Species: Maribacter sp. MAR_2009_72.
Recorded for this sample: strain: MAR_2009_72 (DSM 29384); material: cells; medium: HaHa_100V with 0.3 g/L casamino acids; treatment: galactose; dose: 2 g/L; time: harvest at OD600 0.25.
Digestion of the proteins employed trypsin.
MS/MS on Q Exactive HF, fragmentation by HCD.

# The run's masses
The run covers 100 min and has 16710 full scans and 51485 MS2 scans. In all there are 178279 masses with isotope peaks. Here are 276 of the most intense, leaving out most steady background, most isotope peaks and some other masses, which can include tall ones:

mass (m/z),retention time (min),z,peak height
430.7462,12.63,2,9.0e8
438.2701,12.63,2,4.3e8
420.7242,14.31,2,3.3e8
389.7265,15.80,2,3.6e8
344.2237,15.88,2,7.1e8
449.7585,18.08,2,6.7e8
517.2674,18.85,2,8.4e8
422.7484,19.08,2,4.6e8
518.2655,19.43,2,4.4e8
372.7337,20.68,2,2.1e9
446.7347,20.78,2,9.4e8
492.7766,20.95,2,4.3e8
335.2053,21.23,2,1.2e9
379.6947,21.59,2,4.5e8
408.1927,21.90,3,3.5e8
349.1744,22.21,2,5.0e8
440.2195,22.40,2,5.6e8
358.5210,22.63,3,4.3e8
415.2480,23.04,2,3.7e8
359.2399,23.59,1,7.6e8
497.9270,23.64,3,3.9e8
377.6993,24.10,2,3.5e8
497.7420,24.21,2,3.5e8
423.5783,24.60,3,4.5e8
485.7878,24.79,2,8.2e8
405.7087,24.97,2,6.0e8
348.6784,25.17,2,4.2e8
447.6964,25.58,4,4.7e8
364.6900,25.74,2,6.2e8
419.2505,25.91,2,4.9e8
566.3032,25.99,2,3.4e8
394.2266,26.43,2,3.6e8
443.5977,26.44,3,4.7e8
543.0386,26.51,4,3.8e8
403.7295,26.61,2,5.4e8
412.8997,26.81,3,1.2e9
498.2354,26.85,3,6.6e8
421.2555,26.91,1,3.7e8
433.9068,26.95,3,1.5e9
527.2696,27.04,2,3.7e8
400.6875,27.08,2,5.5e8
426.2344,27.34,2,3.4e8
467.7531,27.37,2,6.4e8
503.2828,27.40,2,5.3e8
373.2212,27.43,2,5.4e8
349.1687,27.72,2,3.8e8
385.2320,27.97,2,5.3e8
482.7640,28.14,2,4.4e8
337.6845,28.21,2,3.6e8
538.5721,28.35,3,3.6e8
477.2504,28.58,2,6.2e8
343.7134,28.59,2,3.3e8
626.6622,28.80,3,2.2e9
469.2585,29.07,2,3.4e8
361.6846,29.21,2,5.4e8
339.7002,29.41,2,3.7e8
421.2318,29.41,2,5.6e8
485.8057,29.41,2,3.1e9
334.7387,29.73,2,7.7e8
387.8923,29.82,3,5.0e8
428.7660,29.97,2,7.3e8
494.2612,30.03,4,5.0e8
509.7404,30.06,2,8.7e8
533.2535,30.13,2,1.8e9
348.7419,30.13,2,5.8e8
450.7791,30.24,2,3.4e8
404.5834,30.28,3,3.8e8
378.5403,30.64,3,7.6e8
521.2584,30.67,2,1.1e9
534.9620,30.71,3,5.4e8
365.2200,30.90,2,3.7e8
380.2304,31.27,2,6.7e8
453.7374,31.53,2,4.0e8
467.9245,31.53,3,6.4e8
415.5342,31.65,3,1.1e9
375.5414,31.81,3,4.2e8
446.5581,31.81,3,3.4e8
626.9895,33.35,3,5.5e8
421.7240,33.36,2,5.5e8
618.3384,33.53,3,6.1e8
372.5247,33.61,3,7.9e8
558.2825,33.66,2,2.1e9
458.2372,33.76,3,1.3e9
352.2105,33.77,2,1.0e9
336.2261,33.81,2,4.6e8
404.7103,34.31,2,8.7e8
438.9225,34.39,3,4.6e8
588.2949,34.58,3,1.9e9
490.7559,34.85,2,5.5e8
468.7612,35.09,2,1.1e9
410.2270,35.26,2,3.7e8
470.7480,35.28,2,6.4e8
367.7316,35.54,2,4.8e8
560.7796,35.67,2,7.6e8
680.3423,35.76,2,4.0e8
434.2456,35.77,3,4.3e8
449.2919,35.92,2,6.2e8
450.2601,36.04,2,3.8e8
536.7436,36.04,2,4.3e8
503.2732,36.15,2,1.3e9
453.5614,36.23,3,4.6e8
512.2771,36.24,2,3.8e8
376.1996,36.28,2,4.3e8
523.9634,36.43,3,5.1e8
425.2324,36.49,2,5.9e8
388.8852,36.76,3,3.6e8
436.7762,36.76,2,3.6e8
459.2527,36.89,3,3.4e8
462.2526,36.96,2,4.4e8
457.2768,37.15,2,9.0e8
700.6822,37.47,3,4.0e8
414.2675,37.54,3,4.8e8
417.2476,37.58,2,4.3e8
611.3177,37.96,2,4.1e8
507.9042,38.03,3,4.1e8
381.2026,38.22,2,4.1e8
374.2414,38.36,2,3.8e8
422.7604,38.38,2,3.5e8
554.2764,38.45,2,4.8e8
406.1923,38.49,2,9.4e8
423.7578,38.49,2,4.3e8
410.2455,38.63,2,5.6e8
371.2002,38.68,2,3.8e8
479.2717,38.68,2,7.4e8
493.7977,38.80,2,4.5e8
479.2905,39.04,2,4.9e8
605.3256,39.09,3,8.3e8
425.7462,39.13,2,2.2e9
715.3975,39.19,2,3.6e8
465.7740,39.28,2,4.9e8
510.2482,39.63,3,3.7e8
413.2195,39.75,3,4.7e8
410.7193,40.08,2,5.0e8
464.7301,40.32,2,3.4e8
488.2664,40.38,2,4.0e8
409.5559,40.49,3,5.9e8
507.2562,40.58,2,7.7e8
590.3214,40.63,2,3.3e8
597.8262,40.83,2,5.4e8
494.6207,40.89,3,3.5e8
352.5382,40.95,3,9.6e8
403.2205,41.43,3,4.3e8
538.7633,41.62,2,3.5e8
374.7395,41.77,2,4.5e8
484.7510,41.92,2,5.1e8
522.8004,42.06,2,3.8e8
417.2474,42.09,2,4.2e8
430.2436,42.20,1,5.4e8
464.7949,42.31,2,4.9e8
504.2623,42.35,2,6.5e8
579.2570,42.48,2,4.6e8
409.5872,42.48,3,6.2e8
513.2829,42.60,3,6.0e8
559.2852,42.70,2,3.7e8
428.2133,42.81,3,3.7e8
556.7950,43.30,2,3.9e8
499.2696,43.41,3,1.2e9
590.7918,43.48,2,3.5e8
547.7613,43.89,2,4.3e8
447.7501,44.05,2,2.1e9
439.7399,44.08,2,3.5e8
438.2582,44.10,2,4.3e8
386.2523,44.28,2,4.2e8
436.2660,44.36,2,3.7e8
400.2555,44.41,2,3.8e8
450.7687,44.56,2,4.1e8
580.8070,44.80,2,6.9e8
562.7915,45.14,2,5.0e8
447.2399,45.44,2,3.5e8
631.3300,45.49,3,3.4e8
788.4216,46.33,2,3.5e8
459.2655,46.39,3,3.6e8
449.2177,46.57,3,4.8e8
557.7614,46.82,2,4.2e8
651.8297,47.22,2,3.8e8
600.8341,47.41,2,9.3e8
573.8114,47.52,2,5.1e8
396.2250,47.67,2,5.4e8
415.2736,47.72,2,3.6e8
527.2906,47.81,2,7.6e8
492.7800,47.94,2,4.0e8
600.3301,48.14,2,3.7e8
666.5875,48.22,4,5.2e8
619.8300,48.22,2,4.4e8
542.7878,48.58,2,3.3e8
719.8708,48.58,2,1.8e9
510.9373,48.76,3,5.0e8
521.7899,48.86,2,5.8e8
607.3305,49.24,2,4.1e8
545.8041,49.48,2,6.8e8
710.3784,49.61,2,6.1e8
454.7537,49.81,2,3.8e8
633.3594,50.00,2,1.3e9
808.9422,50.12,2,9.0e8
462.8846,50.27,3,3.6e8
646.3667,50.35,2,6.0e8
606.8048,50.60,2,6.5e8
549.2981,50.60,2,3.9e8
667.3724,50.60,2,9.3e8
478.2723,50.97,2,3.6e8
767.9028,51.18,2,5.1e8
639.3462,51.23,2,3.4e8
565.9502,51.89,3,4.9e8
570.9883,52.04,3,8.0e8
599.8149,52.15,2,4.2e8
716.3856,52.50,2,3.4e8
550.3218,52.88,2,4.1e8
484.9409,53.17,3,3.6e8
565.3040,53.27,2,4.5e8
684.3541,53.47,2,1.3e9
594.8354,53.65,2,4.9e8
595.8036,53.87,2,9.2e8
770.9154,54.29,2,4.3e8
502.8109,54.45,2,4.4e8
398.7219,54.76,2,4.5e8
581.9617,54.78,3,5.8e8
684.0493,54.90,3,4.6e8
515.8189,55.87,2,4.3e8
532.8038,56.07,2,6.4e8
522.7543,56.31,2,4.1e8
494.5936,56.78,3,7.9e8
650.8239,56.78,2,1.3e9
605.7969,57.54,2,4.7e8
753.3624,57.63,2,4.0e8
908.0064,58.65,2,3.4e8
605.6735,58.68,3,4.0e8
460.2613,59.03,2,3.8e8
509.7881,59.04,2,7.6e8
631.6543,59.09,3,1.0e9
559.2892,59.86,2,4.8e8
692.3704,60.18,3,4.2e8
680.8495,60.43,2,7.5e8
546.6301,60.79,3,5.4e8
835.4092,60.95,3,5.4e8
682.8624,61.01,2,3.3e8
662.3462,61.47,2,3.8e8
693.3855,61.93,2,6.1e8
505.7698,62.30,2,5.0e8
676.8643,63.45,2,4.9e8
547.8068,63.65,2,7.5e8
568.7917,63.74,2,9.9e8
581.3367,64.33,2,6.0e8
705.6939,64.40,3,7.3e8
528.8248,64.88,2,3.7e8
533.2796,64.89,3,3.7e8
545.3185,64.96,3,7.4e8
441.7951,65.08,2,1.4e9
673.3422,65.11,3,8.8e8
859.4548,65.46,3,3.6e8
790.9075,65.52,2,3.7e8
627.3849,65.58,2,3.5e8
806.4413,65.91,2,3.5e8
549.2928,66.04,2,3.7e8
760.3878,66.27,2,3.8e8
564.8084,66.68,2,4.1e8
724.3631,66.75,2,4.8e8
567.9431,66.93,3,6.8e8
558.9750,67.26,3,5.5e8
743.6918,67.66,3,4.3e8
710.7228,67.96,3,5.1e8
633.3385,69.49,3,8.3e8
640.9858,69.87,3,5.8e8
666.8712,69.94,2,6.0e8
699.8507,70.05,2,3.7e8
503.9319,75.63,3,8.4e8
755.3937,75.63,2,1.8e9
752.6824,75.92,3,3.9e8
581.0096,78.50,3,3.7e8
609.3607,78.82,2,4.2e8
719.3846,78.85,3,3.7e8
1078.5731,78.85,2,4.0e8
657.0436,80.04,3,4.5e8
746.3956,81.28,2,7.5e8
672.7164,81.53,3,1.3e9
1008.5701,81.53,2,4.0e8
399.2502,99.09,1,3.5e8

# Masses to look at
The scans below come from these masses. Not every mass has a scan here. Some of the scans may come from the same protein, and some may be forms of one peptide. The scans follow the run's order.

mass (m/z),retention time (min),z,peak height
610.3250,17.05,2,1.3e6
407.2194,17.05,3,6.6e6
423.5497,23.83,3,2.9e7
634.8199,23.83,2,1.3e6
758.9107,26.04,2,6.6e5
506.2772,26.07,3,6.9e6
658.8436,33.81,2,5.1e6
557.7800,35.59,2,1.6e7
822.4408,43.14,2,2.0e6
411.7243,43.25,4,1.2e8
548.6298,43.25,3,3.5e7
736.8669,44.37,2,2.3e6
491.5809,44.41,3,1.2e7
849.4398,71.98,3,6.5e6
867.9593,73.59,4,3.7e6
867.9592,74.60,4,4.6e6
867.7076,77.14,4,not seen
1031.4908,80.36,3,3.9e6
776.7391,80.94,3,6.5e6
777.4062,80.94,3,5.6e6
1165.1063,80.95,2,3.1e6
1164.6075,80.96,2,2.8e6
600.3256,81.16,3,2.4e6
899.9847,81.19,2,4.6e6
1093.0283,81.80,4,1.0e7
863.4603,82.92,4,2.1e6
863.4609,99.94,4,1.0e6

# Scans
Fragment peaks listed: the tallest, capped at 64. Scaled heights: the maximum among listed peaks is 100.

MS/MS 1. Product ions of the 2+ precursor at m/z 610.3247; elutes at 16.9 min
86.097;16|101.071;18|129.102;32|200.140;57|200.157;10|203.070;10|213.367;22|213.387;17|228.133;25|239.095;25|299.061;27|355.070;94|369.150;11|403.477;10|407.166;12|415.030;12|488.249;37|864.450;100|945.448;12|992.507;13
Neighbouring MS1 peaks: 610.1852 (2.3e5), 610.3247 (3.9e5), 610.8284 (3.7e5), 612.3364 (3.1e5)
Likeliest peptide: NIQPYKTEAR
Match confidence: low, 60%
Explained peaks:
y7: 864.450
y8: 992.507
b2: 228.133
y8-NH3++: 488.249
a2: 200.140
imm(L/I): 86.097
imm(Q): 101.071

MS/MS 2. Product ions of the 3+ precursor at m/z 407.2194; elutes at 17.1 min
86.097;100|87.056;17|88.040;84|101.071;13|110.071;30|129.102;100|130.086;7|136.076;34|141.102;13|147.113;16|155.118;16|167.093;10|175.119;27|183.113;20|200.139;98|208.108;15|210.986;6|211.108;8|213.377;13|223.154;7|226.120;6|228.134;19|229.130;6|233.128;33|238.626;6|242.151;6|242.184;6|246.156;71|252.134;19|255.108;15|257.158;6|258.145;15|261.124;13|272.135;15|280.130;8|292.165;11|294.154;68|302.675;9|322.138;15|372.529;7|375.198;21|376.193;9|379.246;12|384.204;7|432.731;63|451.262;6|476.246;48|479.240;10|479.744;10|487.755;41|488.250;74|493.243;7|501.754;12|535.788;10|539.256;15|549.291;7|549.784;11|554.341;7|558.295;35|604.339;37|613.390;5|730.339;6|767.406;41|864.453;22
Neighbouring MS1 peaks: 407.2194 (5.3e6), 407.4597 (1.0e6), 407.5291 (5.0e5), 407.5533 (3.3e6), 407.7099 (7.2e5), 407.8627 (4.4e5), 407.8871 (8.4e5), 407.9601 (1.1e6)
Likeliest peptide: NIQPYKTEAR
Match confidence: high, 99%
Explained peaks:
y1: 175.119
y2: 246.156
y3: 375.198
y4: 476.246
y4++: 238.626
y5: 604.339
y5++: 302.675
y6: 767.406
y6++: 384.204
y7: 864.453
y7++: 432.731
b2: 228.134
b8++: 487.755
y2-NH3: 229.130
y8-NH3++: 488.250
b2-NH3: 211.108
b8-NH3++: 479.240
a1: 87.056
a2: 200.139
QP internal: 226.120
PY-CO internal: 233.128
IQ internal: 242.151
PY internal: 261.124
YK internal: 292.165
imm(L/I): 86.097
imm(Q): 101.071
imm(Y): 136.076
b8-NH3++ isotope: 479.744

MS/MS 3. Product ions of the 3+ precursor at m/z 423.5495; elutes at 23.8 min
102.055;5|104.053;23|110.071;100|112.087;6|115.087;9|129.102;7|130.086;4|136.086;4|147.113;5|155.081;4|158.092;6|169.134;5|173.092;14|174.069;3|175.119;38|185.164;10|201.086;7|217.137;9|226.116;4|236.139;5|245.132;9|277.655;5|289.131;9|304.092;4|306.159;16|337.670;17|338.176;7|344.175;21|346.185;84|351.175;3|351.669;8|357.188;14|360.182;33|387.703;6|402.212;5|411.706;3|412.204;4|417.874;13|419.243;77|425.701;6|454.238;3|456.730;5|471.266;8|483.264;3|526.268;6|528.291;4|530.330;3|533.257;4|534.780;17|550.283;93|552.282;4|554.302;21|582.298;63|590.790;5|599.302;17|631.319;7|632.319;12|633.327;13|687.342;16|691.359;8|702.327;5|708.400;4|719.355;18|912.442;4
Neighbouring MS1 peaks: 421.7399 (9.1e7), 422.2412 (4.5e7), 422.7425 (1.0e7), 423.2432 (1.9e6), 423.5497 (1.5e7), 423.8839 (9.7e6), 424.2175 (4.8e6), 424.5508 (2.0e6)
Likeliest peptide: VRYYHNFNR
Match confidence: fairly high, 90%
Protein: DUF3575 domain-containing protein (CJ263_03020, A0A223VB44, Maribacter cobaltidurans)
Explained peaks:
y1: 175.119
y4: 550.283
y5: 687.342
y5++: 344.175
y6++: 425.701
b3: 419.243
b4: 582.298
b5: 719.355
b5++: 360.182
y1-NH3: 158.092
y4-NH3: 533.257
b3-NH3: 402.212
b5-NH3: 702.327
b5-H2O++: 351.175
b5-NH3++: 351.669
parent-NH3+++: 417.874
imm(H): 110.071
imm(R-NH3): 112.087

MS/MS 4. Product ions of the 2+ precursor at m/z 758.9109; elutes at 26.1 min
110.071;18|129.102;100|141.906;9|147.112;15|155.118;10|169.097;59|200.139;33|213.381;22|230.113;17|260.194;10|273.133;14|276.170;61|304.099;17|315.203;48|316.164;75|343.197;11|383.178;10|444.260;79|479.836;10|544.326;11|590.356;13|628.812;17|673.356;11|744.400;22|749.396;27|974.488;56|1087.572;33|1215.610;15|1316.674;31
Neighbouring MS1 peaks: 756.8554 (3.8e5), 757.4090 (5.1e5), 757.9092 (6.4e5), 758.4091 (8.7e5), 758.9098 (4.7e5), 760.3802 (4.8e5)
Likeliest peptide: AKTQLTEAEQQIR at M+1
Match confidence: high, 99%
Protein: Outer membrane protein TolC (SAMN05192545_3178, A0ABY0UW09, Maribacter dokdonensis)
Explained peaks:
y4: 544.326
y5: 673.356
y6: 744.400
y8: 974.488
y9: 1087.572
y10: 1215.610
y11: 1316.674
b2: 200.139
parent-H2O++: 749.396
TQL internal: 343.197

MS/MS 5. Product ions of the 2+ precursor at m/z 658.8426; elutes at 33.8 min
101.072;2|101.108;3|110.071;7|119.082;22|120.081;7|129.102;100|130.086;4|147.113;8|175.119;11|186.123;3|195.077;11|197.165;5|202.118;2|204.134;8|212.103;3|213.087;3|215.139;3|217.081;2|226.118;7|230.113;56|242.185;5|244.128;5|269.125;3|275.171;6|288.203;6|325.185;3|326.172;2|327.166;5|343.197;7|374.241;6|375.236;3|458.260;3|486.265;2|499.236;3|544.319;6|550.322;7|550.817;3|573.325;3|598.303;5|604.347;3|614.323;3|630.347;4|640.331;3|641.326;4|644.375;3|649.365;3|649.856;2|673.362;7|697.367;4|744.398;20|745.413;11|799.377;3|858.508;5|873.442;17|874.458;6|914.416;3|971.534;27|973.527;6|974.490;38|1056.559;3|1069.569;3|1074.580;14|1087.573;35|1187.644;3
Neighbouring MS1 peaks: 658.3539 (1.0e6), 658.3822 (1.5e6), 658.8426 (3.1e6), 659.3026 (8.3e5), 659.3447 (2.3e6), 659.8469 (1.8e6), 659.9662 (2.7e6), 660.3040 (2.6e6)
Likeliest peptide: TQLTEAEQQIR
Match confidence: high, 99%
Protein: Outer membrane protein TolC (SAMN05192545_3178, A0ABY0UW09, Maribacter dokdonensis)
Explained peaks:
y1: 175.119
y2: 288.203
y4: 544.319
y5: 673.362
y6: 744.398
y7: 873.442
y8: 974.490
y9: 1087.573
b2: 230.113
b3: 343.197
y9-H2O: 1069.569
b2-H2O: 212.103
b2-NH3: 213.087
b3-H2O: 325.185
b3-NH3: 326.172
a2: 202.118
imm(Q): 101.072

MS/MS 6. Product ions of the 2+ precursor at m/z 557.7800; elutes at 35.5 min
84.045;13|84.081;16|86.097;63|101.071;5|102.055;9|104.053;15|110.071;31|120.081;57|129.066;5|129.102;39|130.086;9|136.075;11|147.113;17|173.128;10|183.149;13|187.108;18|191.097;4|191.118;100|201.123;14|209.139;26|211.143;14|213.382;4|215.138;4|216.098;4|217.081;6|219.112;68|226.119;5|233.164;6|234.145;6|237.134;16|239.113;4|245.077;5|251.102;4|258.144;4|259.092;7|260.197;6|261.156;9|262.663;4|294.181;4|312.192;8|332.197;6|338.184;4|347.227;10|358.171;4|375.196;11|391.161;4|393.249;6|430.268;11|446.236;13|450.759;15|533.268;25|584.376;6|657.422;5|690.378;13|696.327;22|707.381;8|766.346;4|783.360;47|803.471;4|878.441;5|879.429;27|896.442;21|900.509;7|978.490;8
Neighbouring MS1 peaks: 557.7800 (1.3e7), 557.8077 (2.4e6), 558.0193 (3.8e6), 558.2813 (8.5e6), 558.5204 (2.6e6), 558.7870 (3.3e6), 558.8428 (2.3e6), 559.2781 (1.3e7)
Likeliest peptide: AFLSYSANNK
Match confidence: high, 99%
Protein: Outer membrane protein TolC (SAMN05192545_3178, A0ABY0UW09, Maribacter dokdonensis)
Explained peaks:
y1: 147.113
y2: 261.156
y3: 375.196
y4: 446.236
y5: 533.268
y6: 696.327
y7: 783.360
y8: 896.442
b2: 219.112
b3: 332.197
y1-H2O: 129.102
y1-NH3: 130.086
y3-NH3: 358.171
y7-NH3: 766.346
y8-H2O: 878.441
y8-NH3: 879.429
a2: 191.118
LS-CO internal: 173.128
LS internal: 201.123
SY internal: 251.102
imm(K-NH3): 84.081
imm(L/I): 86.097
imm(F): 120.081
imm(Y): 136.075

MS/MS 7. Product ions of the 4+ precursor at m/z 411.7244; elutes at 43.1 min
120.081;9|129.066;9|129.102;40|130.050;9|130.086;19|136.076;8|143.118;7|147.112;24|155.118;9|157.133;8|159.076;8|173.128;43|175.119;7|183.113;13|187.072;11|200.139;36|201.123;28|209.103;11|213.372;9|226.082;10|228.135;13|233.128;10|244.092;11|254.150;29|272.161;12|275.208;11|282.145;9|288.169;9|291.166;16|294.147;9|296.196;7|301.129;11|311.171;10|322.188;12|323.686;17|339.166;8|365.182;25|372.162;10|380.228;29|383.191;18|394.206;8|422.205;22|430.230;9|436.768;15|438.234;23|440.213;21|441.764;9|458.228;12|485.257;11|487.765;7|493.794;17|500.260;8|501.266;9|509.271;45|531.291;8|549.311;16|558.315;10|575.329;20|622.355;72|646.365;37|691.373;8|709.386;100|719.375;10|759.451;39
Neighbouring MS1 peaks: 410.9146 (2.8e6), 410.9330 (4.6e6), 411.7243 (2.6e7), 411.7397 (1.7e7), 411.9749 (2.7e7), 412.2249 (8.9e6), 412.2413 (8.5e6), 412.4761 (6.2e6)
Likeliest peptide: EGITGAENILAHYKK
Match confidence: high, 99%
Explained peaks:
y1: 147.112
y2: 275.208
y4: 575.329
y4++: 288.169
y5: 646.365
y5++: 323.686
y6: 759.451
y6++: 380.228
y7++: 436.768
y8++: 493.794
y9++: 558.315
b2: 187.072
b5: 458.228
y1-H2O: 129.102
y1-NH3: 130.086
y9-H2O++: 549.311
b3-H2O: 282.145
b4-H2O: 383.191
b5-H2O: 440.213
a2: 159.076
a3: 272.161
a5: 430.230
LAH internal: 322.188
AHYK internal: 500.260
imm(Y): 136.076
Apparently also in the isolation window: LSLAFGSK (2+, m/z 411.74): b2 201.123, y3 291.166, y4 438.234, y5 509.271, y6 622.355, y7 709.386

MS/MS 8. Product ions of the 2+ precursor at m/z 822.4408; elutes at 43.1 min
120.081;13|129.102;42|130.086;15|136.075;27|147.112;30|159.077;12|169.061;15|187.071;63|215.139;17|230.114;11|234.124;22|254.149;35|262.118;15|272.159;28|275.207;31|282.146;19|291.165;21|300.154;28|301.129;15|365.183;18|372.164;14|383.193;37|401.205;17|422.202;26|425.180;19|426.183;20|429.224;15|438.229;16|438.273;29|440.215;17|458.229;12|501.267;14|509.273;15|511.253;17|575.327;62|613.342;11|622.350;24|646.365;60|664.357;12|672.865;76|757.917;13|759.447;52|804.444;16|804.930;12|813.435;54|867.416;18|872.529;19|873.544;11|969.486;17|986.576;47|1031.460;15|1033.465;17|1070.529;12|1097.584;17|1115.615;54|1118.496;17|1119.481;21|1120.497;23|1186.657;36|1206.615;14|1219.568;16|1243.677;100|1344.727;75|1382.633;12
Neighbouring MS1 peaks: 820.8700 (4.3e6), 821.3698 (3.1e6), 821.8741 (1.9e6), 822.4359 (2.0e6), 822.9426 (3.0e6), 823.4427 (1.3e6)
The same neutral mass as scan 7, in a different charge state and at about the same time. The peaks in common include scan 7's b2, b5, y1, y2, y4, y5 and y6.
Likeliest peptide: EGITGAENILAHYKK
Match confidence: high, 99%
Explained peaks:
y1: 147.112
y2: 275.207
y3: 438.273
y4: 575.327
y5: 646.365
y6: 759.447
y7: 872.529
y8: 986.576
y9: 1115.615
y10: 1186.657
y11: 1243.677
y12: 1344.727
y12++: 672.865
y14++: 757.917
b2: 187.071
b3: 300.154
b4: 401.205
b5: 458.229
b12: 1206.615
y1-H2O: 129.102
y1-NH3: 130.086
y11-H2O++: 613.342
y12-NH3++: 664.357
b2-H2O: 169.061
b3-H2O: 282.146
b4-H2O: 383.193
b5-H2O: 440.215
b6-H2O: 511.253
b9-H2O: 867.416
a2: 159.077
a3: 272.159
parent-H2O++: 813.435
IT internal: 215.139
TGA internal: 230.114
HY internal: 301.129
AHY internal: 372.164
HYK internal: 429.224
imm(Y): 136.075

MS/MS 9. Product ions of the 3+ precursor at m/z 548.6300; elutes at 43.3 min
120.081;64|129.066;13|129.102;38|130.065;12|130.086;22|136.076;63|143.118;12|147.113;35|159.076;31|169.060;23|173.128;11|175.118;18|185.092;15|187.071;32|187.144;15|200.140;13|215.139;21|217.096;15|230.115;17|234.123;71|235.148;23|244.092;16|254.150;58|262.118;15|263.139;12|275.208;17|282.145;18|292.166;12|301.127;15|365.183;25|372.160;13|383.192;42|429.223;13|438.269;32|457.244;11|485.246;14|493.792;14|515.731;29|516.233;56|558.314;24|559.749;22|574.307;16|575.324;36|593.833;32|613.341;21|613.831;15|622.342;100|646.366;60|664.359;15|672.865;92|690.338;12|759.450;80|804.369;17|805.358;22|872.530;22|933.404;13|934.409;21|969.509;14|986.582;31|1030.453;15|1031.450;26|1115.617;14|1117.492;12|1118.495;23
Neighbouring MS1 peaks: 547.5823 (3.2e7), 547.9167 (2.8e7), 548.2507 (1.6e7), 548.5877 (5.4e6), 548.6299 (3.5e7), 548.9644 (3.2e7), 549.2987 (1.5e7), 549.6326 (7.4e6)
Same neutral mass as scan 7, in a different charge state and at about the same time. The peaks in common include that scan's b2, y1, y2, y4, y5, y6, y8++ and y9++.
Likeliest peptide: EGITGAENILAHYKK
Match confidence: high, 99%
Explained peaks:
y1: 147.113
y2: 275.208
y3: 438.269
y4: 575.324
y5: 646.366
y6: 759.450
y7: 872.530
y8: 986.582
y8++: 493.792
y9: 1115.617
y9++: 558.314
y10++: 593.833
y11++: 622.342
y12++: 672.865
b2: 187.071
y1-H2O: 129.102
y1-NH3: 130.086
y11-H2O++: 613.341
y11-NH3++: 613.831
b2-H2O: 169.060
b3-H2O: 282.145
b4-H2O: 383.192
a2: 159.076
GA internal: 129.066
IT-CO internal: 187.144
IT internal: 215.139
TGA internal: 230.115
EN internal: 244.092
YK internal: 292.166
HY internal: 301.127
HYK internal: 429.223
LAHY internal: 485.246
imm(Y): 136.076
Apparently also in the isolation window: NFYVSPEDDYHVR (3+, m/z 547.58): y1 175.118, b2 262.118, y4 574.307, y7 933.404, y8 1030.453, y9 1117.492

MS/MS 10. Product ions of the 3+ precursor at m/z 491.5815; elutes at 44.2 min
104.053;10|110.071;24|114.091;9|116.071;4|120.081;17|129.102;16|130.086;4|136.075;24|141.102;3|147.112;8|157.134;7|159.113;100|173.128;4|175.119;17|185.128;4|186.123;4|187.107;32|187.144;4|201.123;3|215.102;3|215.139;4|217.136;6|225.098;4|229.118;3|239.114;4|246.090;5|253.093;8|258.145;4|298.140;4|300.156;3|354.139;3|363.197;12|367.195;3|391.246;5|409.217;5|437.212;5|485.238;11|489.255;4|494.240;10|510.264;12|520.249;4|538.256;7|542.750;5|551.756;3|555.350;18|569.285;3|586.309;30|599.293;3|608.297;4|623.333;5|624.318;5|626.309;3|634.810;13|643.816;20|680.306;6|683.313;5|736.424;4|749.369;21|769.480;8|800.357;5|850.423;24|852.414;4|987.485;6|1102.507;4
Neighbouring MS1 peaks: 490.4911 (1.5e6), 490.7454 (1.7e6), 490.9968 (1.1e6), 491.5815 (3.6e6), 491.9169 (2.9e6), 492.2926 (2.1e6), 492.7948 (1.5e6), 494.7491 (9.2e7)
Likeliest peptide: SVALDHTYPWQR
Match confidence: high, 99%
Explained peaks:
y1: 175.119
y3: 489.255
y4: 586.309
y5: 749.369
y6: 850.423
y7: 987.485
y7++: 494.240
y8: 1102.507
y8++: 551.756
y9++: 608.297
y10++: 643.816
b2: 187.107
b3: 258.145
y4-NH3: 569.285
y7-H2O++: 485.238
y8-H2O++: 542.750
y9-H2O++: 599.293
y10-H2O++: 634.810
a2: 159.113
AL-CO internal: 157.134
AL internal: 185.128
LD-CO internal: 201.123
DH-CO internal: 225.098
LD internal: 229.118
HT internal: 239.114
DH internal: 253.093
ALD internal: 300.156
DHT internal: 354.139
ALDH internal: 437.212
imm(H): 110.071
imm(Y): 136.075

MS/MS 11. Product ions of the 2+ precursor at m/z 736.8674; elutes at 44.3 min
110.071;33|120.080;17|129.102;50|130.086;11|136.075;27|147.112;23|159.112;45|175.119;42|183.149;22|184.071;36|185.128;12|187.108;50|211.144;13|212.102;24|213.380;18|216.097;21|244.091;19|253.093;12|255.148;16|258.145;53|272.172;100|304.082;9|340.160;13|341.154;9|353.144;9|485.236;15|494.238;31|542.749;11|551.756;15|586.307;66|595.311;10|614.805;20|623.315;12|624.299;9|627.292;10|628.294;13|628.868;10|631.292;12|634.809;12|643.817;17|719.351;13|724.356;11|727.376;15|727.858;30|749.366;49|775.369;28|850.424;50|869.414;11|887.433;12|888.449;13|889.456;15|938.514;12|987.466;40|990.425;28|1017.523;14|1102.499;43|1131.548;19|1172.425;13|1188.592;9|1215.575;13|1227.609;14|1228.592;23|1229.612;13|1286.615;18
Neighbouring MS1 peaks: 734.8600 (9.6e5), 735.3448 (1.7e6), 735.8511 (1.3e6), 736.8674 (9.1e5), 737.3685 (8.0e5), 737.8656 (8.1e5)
Same neutral mass as scan 10, at another charge and at about the same time. Recurring here: scan 10's y4, y5, y6, y7, y7++, y8, y8++ and y10++.
Likeliest peptide: SVALDHTYPWQR
Match confidence: high, 99%
Explained peaks:
y1: 175.119
y4: 586.307
y5: 749.366
y6: 850.424
y7: 987.466
y7++: 494.238
y8: 1102.499
y8++: 551.756
y9: 1215.575
y10: 1286.615
y10++: 643.817
b2: 187.108
b3: 258.145
b6: 623.315
b7: 724.356
b8: 887.433
y7-H2O++: 485.236
y8-H2O++: 542.749
y10-H2O++: 634.809
b8-H2O: 869.414
a2: 159.112
parent-H2O++: 727.858
AL internal: 185.128
DH internal: 253.093
imm(H): 110.071
imm(Y): 136.075

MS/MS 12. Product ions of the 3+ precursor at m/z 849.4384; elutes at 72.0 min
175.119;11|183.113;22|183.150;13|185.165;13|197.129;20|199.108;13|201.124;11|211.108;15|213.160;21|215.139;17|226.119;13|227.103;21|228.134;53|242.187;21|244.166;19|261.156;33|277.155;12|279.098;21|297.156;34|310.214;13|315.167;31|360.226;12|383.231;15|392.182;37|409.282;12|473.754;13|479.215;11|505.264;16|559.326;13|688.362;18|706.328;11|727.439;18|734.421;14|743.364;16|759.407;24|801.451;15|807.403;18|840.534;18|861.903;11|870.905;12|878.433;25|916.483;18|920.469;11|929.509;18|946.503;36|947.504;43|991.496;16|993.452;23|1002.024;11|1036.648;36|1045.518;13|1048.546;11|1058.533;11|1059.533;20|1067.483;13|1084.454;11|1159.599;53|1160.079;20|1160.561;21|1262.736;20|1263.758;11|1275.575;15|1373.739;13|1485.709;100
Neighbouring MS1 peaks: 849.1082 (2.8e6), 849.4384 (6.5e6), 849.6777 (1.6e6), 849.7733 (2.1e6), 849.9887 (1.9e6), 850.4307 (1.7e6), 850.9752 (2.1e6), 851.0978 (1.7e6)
Likeliest peptide: LNSIDYILKPIDDEDLEQAVNK at M+1
Match confidence: high, 99%
Explained peaks:
y2: 261.156
y3: 360.226
y5: 559.326
y6: 688.362
y7: 801.451
y8: 916.483
y9: 1045.518
y10: 1160.561
y11: 1275.575
y13: 1485.709
y13++: 743.364
y14++: 807.403
y17++: 1002.024
y18++: 1059.533
y20++: 1159.599
b2: 228.134
b3: 315.167
b6: 706.328
b2-NH3: 211.108
b3-H2O: 297.156
b16-H2O++: 920.469
SI-H2O internal: 183.113
SI internal: 201.124
LK internal: 242.187
YI internal: 277.155
DY internal: 279.098
IDY internal: 392.182
SIDY internal: 479.215
IDYI internal: 505.264

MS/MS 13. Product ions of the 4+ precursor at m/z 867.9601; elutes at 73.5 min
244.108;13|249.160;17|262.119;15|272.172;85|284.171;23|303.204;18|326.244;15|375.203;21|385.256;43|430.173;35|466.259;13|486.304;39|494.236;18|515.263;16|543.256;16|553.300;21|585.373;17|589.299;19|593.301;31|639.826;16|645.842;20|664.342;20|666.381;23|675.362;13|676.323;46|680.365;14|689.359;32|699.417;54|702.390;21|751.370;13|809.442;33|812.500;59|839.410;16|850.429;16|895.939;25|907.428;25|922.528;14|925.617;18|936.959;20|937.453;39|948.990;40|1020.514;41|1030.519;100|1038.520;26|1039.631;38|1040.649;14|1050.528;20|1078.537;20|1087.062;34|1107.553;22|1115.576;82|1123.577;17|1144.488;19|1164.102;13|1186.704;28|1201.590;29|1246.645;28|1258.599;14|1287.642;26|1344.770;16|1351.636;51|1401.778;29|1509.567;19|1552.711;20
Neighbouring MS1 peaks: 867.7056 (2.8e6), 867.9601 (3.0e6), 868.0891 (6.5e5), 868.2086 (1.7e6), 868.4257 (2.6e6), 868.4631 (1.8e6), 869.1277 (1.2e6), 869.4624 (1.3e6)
Likeliest peptide: TVSSNLLQHSPNVIIIVVSNPM[Oxidation]DTMTYLVHK at M+2
Match confidence: low, 45%
Close rivals: TVSSNLLQHSPNVIIIVVSNPMDTM[Oxidation]TYLVHK at M+2, very low, 10%
Too few site-determining ions to place the modification firmly.
Explained peaks (first sequence):
y2: 284.171
y9: 1107.553
y11: 1351.636
y11++: 676.323
y13: 1552.711
b12++: 639.826
b13++: 689.359
y11-CH4SO: 1287.642
b10-NH3: 1050.528

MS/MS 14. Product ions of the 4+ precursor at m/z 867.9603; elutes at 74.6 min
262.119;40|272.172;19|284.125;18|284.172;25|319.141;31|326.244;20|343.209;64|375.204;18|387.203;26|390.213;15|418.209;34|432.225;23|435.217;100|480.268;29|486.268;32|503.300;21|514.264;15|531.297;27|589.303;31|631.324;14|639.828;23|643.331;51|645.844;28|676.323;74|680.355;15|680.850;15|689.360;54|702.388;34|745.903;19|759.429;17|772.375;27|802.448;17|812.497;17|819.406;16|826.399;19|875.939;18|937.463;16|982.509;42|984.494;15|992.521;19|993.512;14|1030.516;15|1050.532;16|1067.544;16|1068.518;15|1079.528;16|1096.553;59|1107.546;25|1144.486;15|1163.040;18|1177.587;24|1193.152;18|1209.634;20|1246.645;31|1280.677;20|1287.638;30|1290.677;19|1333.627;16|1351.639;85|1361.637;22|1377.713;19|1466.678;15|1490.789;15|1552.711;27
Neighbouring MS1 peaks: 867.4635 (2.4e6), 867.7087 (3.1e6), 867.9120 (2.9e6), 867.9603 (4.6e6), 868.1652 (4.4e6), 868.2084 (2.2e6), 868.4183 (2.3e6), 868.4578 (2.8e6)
Likeliest peptide: TVSSNLLQHSPNVIIIVVSNPM[Oxidation]DTMTYLVHK at M+2
Match confidence: fairly high, 85%
Explained peaks:
y2: 284.172
y8: 992.521
y9: 1107.546
y11: 1351.639
y11++: 676.323
y13: 1552.711
y14++: 826.399
y15++: 875.939
b10: 1067.544
b12++: 639.828
b13: 1377.713
b13++: 689.360
b14: 1490.789
b14++: 745.903
b15++: 802.448
y11-CH4SO: 1287.638
y11-H2O: 1333.627
b10-NH3: 1050.532
b13-H2O++: 680.355
b13-NH3++: 680.850
VII internal: 326.244

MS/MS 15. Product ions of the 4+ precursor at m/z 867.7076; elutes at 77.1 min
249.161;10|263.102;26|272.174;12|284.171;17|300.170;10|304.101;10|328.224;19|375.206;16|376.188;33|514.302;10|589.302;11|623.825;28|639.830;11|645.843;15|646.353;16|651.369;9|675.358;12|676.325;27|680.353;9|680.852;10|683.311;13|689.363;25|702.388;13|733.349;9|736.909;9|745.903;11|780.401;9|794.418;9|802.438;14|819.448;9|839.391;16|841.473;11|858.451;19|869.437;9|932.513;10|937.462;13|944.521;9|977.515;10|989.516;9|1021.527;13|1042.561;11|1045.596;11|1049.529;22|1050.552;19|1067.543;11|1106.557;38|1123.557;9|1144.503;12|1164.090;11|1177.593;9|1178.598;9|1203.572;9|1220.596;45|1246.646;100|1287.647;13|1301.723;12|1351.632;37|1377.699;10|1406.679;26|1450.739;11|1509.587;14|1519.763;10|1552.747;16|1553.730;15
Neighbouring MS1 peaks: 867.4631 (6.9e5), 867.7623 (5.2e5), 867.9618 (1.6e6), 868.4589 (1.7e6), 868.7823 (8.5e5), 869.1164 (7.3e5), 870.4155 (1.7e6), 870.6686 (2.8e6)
Likeliest peptide: TVSSNLLQHSPNVIIIVVSNPMDTM[Oxidation]TYLVHK at M+1
Match confidence: medium, 80%
Close rivals: TVSSNLLQHSPNVIIIVVSNPM[Oxidation]DTMTYLVHK at M+1, very low, 5%
Too few site-determining ions to place the modification firmly.
Explained peaks (first sequence):
y2: 284.171
y9: 1123.557
y11: 1351.632
y11++: 676.325
y12++: 733.349
b10: 1067.543
b12++: 639.830
b13: 1377.699
b13++: 689.363
b14++: 745.903
b15++: 802.438
y8-CH4SO: 944.521
y11-CH4SO: 1287.647
b10-H2O: 1049.529
b13-H2O++: 680.353
b13-NH3++: 680.852
b14-H2O++: 736.909

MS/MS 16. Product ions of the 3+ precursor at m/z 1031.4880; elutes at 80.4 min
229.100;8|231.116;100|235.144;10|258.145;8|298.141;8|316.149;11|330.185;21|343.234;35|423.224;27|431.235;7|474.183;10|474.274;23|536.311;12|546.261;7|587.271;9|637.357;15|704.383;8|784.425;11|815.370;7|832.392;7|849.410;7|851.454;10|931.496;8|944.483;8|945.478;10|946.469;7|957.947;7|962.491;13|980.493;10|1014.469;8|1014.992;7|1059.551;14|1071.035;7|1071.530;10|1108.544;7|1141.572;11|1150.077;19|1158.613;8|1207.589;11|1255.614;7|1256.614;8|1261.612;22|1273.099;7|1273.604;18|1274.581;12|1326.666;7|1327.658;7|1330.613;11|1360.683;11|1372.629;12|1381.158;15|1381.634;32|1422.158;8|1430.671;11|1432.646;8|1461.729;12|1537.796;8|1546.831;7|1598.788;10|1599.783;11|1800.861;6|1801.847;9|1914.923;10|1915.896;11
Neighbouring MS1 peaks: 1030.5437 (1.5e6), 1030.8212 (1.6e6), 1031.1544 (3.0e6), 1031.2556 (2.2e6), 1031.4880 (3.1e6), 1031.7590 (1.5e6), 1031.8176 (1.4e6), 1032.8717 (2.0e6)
Likeliest peptide: MVVTDMDGTLLNSDHTVSN[Deamidated]QFFTLFEK at M+2
Match confidence: fairly high, 90%
Explained peaks:
y3: 423.224
y4: 536.311
y5: 637.357
y6: 784.425
y7: 931.496
y8: 1059.551
y10: 1261.612
y11: 1360.683
y12: 1461.729
y13: 1598.788
y15: 1800.861
y16++: 957.947
y18++: 1071.035
y20++: 1150.077
y21++: 1207.589
y22++: 1273.099
y23++: 1330.613
y24++: 1381.158
y25++: 1430.671
b2: 231.116
b3: 330.185
b4: 431.235
b5: 546.261
b15++: 815.370
y2-H2O: 258.145
y20-NH3++: 1141.572
y24-NH3++: 1372.629
y25-NH3++: 1422.158
b12-NH3: 1273.604
VTD-H2O internal: 298.141
VTD internal: 316.149
y18++ isotope: 1071.530
y13 isotope: 1599.783

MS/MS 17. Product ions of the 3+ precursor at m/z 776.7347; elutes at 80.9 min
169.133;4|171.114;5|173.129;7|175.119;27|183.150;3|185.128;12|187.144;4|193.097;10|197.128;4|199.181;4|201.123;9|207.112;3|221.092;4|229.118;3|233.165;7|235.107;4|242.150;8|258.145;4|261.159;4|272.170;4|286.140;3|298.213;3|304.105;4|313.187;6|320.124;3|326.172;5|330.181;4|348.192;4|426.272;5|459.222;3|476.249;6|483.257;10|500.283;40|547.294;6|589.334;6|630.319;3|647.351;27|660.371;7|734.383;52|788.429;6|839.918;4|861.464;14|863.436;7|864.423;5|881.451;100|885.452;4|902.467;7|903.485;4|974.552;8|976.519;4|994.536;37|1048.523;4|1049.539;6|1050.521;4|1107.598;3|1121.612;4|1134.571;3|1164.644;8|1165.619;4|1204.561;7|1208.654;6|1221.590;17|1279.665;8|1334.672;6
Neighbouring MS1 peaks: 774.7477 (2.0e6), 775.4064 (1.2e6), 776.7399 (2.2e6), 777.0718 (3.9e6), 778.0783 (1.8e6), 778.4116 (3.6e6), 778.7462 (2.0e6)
Likeliest peptide: IALQYAQNFDGLIFSFPLDR
Match confidence: fairly high, 90%
Explained peaks:
y1: 175.119
y4: 500.283
y5: 647.351
y6: 734.383
y7: 881.451
y8: 994.536
y10: 1164.644
y11: 1279.665
b2: 185.128
b3: 298.213
b4: 426.272
b5: 589.334
b6: 660.371
b7: 788.429
b8: 902.467
b9: 1049.539
b11: 1221.590
b12: 1334.672
y4-NH3: 483.257
y5-NH3: 630.319
y7-H2O: 863.436
y7-NH3: 864.423
y8-H2O: 976.519
b8-NH3: 885.452
b11-NH3: 1204.561
GL internal: 171.114
LD-CO internal: 201.123
YA-CO internal: 207.112
LD internal: 229.118
IF-CO internal: 233.165
YA internal: 235.107
LQ internal: 242.150
IF internal: 261.159
DGL internal: 286.140
ALQ internal: 313.187
FDG internal: 320.124
PLD internal: 326.172
IFS-H2O internal: 330.181
IFS internal: 348.192
ALQY internal: 476.249

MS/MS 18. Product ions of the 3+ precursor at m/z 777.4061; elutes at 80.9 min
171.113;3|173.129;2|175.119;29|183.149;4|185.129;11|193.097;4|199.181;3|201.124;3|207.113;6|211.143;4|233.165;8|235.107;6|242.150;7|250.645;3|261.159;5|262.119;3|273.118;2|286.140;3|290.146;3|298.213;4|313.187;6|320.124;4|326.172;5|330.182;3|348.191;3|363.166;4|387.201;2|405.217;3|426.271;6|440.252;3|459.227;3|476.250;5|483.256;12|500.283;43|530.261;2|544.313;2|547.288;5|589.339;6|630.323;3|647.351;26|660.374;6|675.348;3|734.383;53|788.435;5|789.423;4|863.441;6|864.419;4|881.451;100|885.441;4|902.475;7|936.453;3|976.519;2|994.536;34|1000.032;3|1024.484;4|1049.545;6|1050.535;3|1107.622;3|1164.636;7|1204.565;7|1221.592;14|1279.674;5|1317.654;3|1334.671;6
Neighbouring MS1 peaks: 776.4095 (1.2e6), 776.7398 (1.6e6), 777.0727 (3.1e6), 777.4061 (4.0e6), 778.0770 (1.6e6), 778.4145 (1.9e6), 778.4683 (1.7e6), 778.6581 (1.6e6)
Likeliest peptide: IALQYAQNFDGLIFSFPLDR at M+2
Match confidence: high, 99%
Explained peaks:
y1: 175.119
y2: 290.146
y4: 500.283
y4++: 250.645
y5: 647.351
y6: 734.383
y7: 881.451
y8: 994.536
y9: 1107.622
y10: 1164.636
y11: 1279.674
b2: 185.129
b3: 298.213
b4: 426.271
b5: 589.339
b6: 660.374
b7: 788.435
b8: 902.475
b9: 1049.545
b11: 1221.592
b12: 1334.671
y2-NH3: 273.118
y4-NH3: 483.256
y5-NH3: 630.323
y7-H2O: 863.441
y7-NH3: 864.419
y8-H2O: 976.519
b8-NH3: 885.441
b11-NH3: 1204.565
b12-NH3: 1317.654
GL internal: 171.113
PL-CO internal: 183.149
YA-CO internal: 207.113
PL internal: 211.143
IF-CO internal: 233.165
YA internal: 235.107
LQ internal: 242.150
IF internal: 261.159
NF internal: 262.119
DGL internal: 286.140
ALQ internal: 313.187
FDG internal: 320.124
PLD internal: 326.172
IFS-H2O internal: 330.182
IFS internal: 348.191
QYA internal: 363.166
LQY internal: 405.217
ALQY internal: 476.250

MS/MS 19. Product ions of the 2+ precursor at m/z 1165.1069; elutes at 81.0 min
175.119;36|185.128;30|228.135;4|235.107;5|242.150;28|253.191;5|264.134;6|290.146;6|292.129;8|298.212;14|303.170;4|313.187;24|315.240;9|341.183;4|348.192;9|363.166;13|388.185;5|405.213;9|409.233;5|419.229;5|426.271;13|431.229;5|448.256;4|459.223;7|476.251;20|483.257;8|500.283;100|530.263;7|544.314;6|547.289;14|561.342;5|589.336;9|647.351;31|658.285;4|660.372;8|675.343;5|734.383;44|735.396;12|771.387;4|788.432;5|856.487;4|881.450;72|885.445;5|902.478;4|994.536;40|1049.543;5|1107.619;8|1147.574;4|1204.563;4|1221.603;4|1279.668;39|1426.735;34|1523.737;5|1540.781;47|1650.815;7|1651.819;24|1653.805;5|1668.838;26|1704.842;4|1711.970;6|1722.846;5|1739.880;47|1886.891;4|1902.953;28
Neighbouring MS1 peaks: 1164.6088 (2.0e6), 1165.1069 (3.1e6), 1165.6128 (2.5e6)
Likeliest peptide: IALQYAQNFDGLIFSFPLDR at M+1
Match confidence: high, 99%
Explained peaks:
y1: 175.119
y2: 290.146
y4: 500.283
y5: 647.351
y6: 734.383
y7: 881.450
y8: 994.536
y9: 1107.619
y11: 1279.668
y12: 1426.735
y13: 1540.781
y14: 1668.838
y15: 1739.880
y16: 1902.953
b2: 185.128
b3: 298.212
b4: 426.271
b5: 589.336
b6: 660.372
b7: 788.432
b8: 902.478
b9: 1049.543
y4-NH3: 483.257
y14-H2O: 1650.815
y14-NH3: 1651.819
y15-NH3: 1722.846
b8-NH3: 885.445
b11-NH3: 1204.563
a5: 561.342
YA internal: 235.107
LQ internal: 242.150
QY-CO internal: 264.134
QY internal: 292.129
ALQ internal: 313.187
IFS internal: 348.192
QYA internal: 363.166
LQY internal: 405.213
ALQY internal: 476.251

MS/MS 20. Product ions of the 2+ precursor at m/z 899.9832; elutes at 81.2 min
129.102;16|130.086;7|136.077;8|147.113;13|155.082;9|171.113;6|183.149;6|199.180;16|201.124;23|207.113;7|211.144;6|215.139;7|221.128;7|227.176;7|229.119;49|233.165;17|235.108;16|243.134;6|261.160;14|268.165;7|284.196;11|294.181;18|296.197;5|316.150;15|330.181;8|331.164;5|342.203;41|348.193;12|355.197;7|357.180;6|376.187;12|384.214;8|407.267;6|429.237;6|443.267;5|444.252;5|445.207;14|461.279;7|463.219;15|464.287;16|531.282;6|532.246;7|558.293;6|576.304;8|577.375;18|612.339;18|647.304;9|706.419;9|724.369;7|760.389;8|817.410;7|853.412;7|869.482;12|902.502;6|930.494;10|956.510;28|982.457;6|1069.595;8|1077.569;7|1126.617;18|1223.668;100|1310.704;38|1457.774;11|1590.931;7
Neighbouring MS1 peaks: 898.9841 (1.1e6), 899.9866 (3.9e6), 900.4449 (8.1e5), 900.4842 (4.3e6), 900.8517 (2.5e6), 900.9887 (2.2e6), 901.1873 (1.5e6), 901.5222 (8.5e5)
Likeliest peptide: FDLLSPGISYELGLFK
Match confidence: high, 98%
Protein: DUF3575 domain-containing protein (CJ263_03020, A0A223VB44, Maribacter cobaltidurans)
Explained peaks:
y1: 147.113
y2: 294.181
y3: 407.267
y4: 464.287
y5: 577.375
y6: 706.419
y7: 869.482
y8: 956.510
y9: 1069.595
y10: 1126.617
y11: 1223.668
y11++: 612.339
y12: 1310.704
b3: 376.187
b5: 576.304
b9: 930.494
y1-H2O: 129.102
y1-NH3: 130.086
b5-H2O: 558.293
a2: 235.108
a3: 348.193
a9: 902.502
PG internal: 155.082
GI internal: 171.113
LL-CO internal: 199.180
LS internal: 201.124
EL-CO internal: 215.139
LL internal: 227.176
DL internal: 229.119
LF-CO internal: 233.165
EL internal: 243.134
LF internal: 261.160
PGI internal: 268.165
LGL internal: 284.196
DLL internal: 342.203
LSPG internal: 355.197
DLLS internal: 429.237
YELG internal: 463.219
PGISYE internal: 647.304
imm(Y): 136.077

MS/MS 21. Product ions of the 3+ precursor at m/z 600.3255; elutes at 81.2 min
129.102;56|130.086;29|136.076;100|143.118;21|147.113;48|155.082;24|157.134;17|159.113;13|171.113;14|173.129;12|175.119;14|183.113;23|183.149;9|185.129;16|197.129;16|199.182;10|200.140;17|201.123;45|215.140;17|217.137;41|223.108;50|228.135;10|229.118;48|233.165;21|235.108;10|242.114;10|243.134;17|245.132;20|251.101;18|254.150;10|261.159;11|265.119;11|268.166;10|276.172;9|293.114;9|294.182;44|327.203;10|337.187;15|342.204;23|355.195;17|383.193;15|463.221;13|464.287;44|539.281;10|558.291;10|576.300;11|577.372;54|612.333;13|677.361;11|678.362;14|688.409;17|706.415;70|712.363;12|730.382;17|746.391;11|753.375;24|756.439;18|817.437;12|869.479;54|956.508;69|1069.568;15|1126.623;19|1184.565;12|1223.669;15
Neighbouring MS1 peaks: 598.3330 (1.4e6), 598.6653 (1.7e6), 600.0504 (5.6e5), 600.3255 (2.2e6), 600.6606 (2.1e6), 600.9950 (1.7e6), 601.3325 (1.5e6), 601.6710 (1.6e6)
The same neutral mass as scan 20, in a different charge state and at about the same time. The peaks in common include that scan's y4, y5, y6, y7, y8, y10, y11 and y11++.
Likeliest peptide: FDLLSPGISYELGLFK
Match confidence: high, 98%
Protein: DUF3575 domain-containing protein (CJ263_03020, A0A223VB44, Maribacter cobaltidurans)
Explained peaks:
y1: 147.113
y2: 294.182
y4: 464.287
y5: 577.372
y6: 706.415
y7: 869.479
y8: 956.508
y10: 1126.623
y11: 1223.669
y11++: 612.333
b5: 576.300
b7: 730.382
y1-H2O: 129.102
y1-NH3: 130.086
y2-H2O: 276.172
y6-H2O: 688.409
b5-H2O: 558.291
b7-H2O: 712.363
a2: 235.108
GI-CO internal: 143.118
PG internal: 155.082
GI internal: 171.113
LS-CO internal: 173.129
LS-H2O internal: 183.113
LS internal: 201.123
EL-CO internal: 215.140
SY-CO internal: 223.108
DL internal: 229.118
LF-CO internal: 233.165
SPG internal: 242.114
EL internal: 243.134
SY internal: 251.101
LF internal: 261.159
YE-CO internal: 265.119
PGI internal: 268.166
YE internal: 293.114
DLL internal: 342.204
LSPG internal: 355.195
YELG internal: 463.221
imm(Y): 136.076

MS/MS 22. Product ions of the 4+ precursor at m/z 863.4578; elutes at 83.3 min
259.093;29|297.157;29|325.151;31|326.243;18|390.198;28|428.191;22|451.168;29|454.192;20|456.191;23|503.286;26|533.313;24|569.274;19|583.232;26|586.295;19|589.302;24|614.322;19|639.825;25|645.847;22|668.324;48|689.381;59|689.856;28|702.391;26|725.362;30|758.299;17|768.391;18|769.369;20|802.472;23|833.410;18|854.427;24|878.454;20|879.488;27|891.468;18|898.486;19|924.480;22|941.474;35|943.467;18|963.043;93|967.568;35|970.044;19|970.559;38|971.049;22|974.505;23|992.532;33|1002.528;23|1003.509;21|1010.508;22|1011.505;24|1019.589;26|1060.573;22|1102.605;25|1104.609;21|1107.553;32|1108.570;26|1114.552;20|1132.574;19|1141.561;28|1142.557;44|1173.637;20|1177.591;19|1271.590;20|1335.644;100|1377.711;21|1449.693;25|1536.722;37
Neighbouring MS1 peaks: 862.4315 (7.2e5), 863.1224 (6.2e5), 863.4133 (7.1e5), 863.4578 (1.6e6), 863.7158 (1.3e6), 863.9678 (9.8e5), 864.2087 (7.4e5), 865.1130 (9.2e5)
Likeliest peptide: TVSSNLLQHSPNVIIIVVSNPMDTMTYLVHK
Match confidence: fairly high, 90%
Explained peaks:
y7: 891.468
y8: 992.532
y9: 1107.553
y11: 1335.644
y11++: 668.324
y12: 1449.693
y13: 1536.722
y16++: 924.480
b12++: 639.825
b13: 1377.711
y8-H2O: 974.505
VII internal: 326.243

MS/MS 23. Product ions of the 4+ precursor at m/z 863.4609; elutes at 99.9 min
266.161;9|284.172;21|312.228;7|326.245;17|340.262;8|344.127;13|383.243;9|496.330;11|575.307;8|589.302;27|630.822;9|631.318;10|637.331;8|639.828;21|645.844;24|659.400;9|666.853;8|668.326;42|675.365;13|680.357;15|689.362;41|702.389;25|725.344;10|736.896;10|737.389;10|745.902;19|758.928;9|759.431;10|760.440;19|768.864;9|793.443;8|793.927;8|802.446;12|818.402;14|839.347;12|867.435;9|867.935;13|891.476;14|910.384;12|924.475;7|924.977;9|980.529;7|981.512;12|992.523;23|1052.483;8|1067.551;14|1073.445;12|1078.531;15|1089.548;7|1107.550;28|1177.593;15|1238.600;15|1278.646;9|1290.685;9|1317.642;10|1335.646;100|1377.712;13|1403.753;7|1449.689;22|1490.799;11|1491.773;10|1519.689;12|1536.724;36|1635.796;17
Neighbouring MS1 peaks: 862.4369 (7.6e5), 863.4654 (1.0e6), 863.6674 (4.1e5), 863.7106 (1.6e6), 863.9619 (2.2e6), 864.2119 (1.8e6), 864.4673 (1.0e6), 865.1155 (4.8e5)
The same precursor as scan 22, but 17 min later. The peaks in common include scan 22's y7, y8, y9, y11, y11++, y12, y13 and y16++.
Likeliest peptide: TVSSNLLQHSPNVIIIVVSNPMDTMTYLVHK
Match confidence: high, 99%
Explained peaks:
y2: 284.172
y3: 383.243
y4: 496.330
y6: 760.440
y7: 891.476
y8: 992.523
y9: 1107.550
y10: 1238.600
y11: 1335.646
y11++: 668.326
y12: 1449.689
y12++: 725.344
y13: 1536.724
y13++: 768.864
y14: 1635.796
y14++: 818.402
y15++: 867.935
y16++: 924.475
b9: 980.529
b10: 1067.551
b12: 1278.646
b12++: 639.828
b13: 1377.712
b13++: 689.362
b14: 1490.799
b14++: 745.902
b15++: 802.446
y2-H2O: 266.161
y9-H2O: 1089.548
y11-H2O: 1317.642
y13-NH3: 1519.689
b12-H2O++: 630.822
b12-NH3++: 631.318
b13-H2O++: 680.357
b14-H2O++: 736.896
b14-NH3++: 737.389
b15-H2O++: 793.443
b15-NH3++: 793.927
IVV internal: 312.228
VII internal: 326.245
III internal: 340.262
PMD internal: 344.127
y16++ isotope: 924.977

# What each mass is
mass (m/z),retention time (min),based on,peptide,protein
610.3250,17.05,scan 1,NIQPYKTEAR (uncertain),-
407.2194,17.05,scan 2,NIQPYKTEAR,-
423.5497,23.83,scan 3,VRYYHNFNR,DUF3575 domain-containing protein (A0A223VB44)
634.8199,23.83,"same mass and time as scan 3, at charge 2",VRYYHNFNR,DUF3575 domain-containing protein (A0A223VB44)
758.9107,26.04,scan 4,AKTQLTEAEQQIR at M+1,Outer membrane protein TolC (A0ABY0UW09)
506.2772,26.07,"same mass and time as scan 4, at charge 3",AKTQLTEAEQQIR at M+1,Outer membrane protein TolC (A0ABY0UW09)
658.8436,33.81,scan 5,TQLTEAEQQIR,Outer membrane protein TolC (A0ABY0UW09)
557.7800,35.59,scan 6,AFLSYSANNK,Outer membrane protein TolC (A0ABY0UW09)
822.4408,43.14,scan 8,EGITGAENILAHYKK,-
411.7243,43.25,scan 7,EGITGAENILAHYKK,-
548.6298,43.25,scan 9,EGITGAENILAHYKK,-
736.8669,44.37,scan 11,SVALDHTYPWQR,-
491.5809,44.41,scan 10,SVALDHTYPWQR,-
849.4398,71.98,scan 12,LNSIDYILKPIDDEDLEQAVNK at M+1,-
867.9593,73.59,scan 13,TVSSNLLQHSPNVIIIVVSNPM[Oxidation]DTMTYLVHK at M+2 (only a guess),-
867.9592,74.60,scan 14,TVSSNLLQHSPNVIIIVVSNPM[Oxidation]DTMTYLVHK at M+2,-
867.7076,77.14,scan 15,TVSSNLLQHSPNVIIIVVSNPMDTM[Oxidation]TYLVHK at M+1 (site uncertain),-
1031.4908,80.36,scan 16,MVVTDMDGTLLNSDHTVSN[Deamidated]QFFTLFEK at M+2,-
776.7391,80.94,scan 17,IALQYAQNFDGLIFSFPLDR,-
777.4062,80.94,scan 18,IALQYAQNFDGLIFSFPLDR at M+2,-
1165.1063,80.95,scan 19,IALQYAQNFDGLIFSFPLDR at M+1,-
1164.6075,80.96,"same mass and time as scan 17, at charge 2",IALQYAQNFDGLIFSFPLDR,-
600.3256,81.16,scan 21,FDLLSPGISYELGLFK,DUF3575 domain-containing protein (A0A223VB44)
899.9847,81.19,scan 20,FDLLSPGISYELGLFK,DUF3575 domain-containing protein (A0A223VB44)
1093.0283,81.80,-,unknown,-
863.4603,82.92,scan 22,TVSSNLLQHSPNVIIIVVSNPMDTMTYLVHK,-
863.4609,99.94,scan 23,TVSSNLLQHSPNVIIIVVSNPMDTMTYLVHK,-

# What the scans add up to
- Scans 3, 20 and 21: 2 peptides of DUF3575 domain-containing protein (CJ263_03020, A0A223VB44, Maribacter cobaltidurans). These scans cover residues 40-55 and 84-92 of its 193 residues.
- Scans 4, 5 and 6: 3 peptides of Outer membrane protein TolC (SAMN05192545_3178, A0ABY0UW09, Maribacter dokdonensis). These scans cover residues 131-140 and 350-362 of its 446 residues.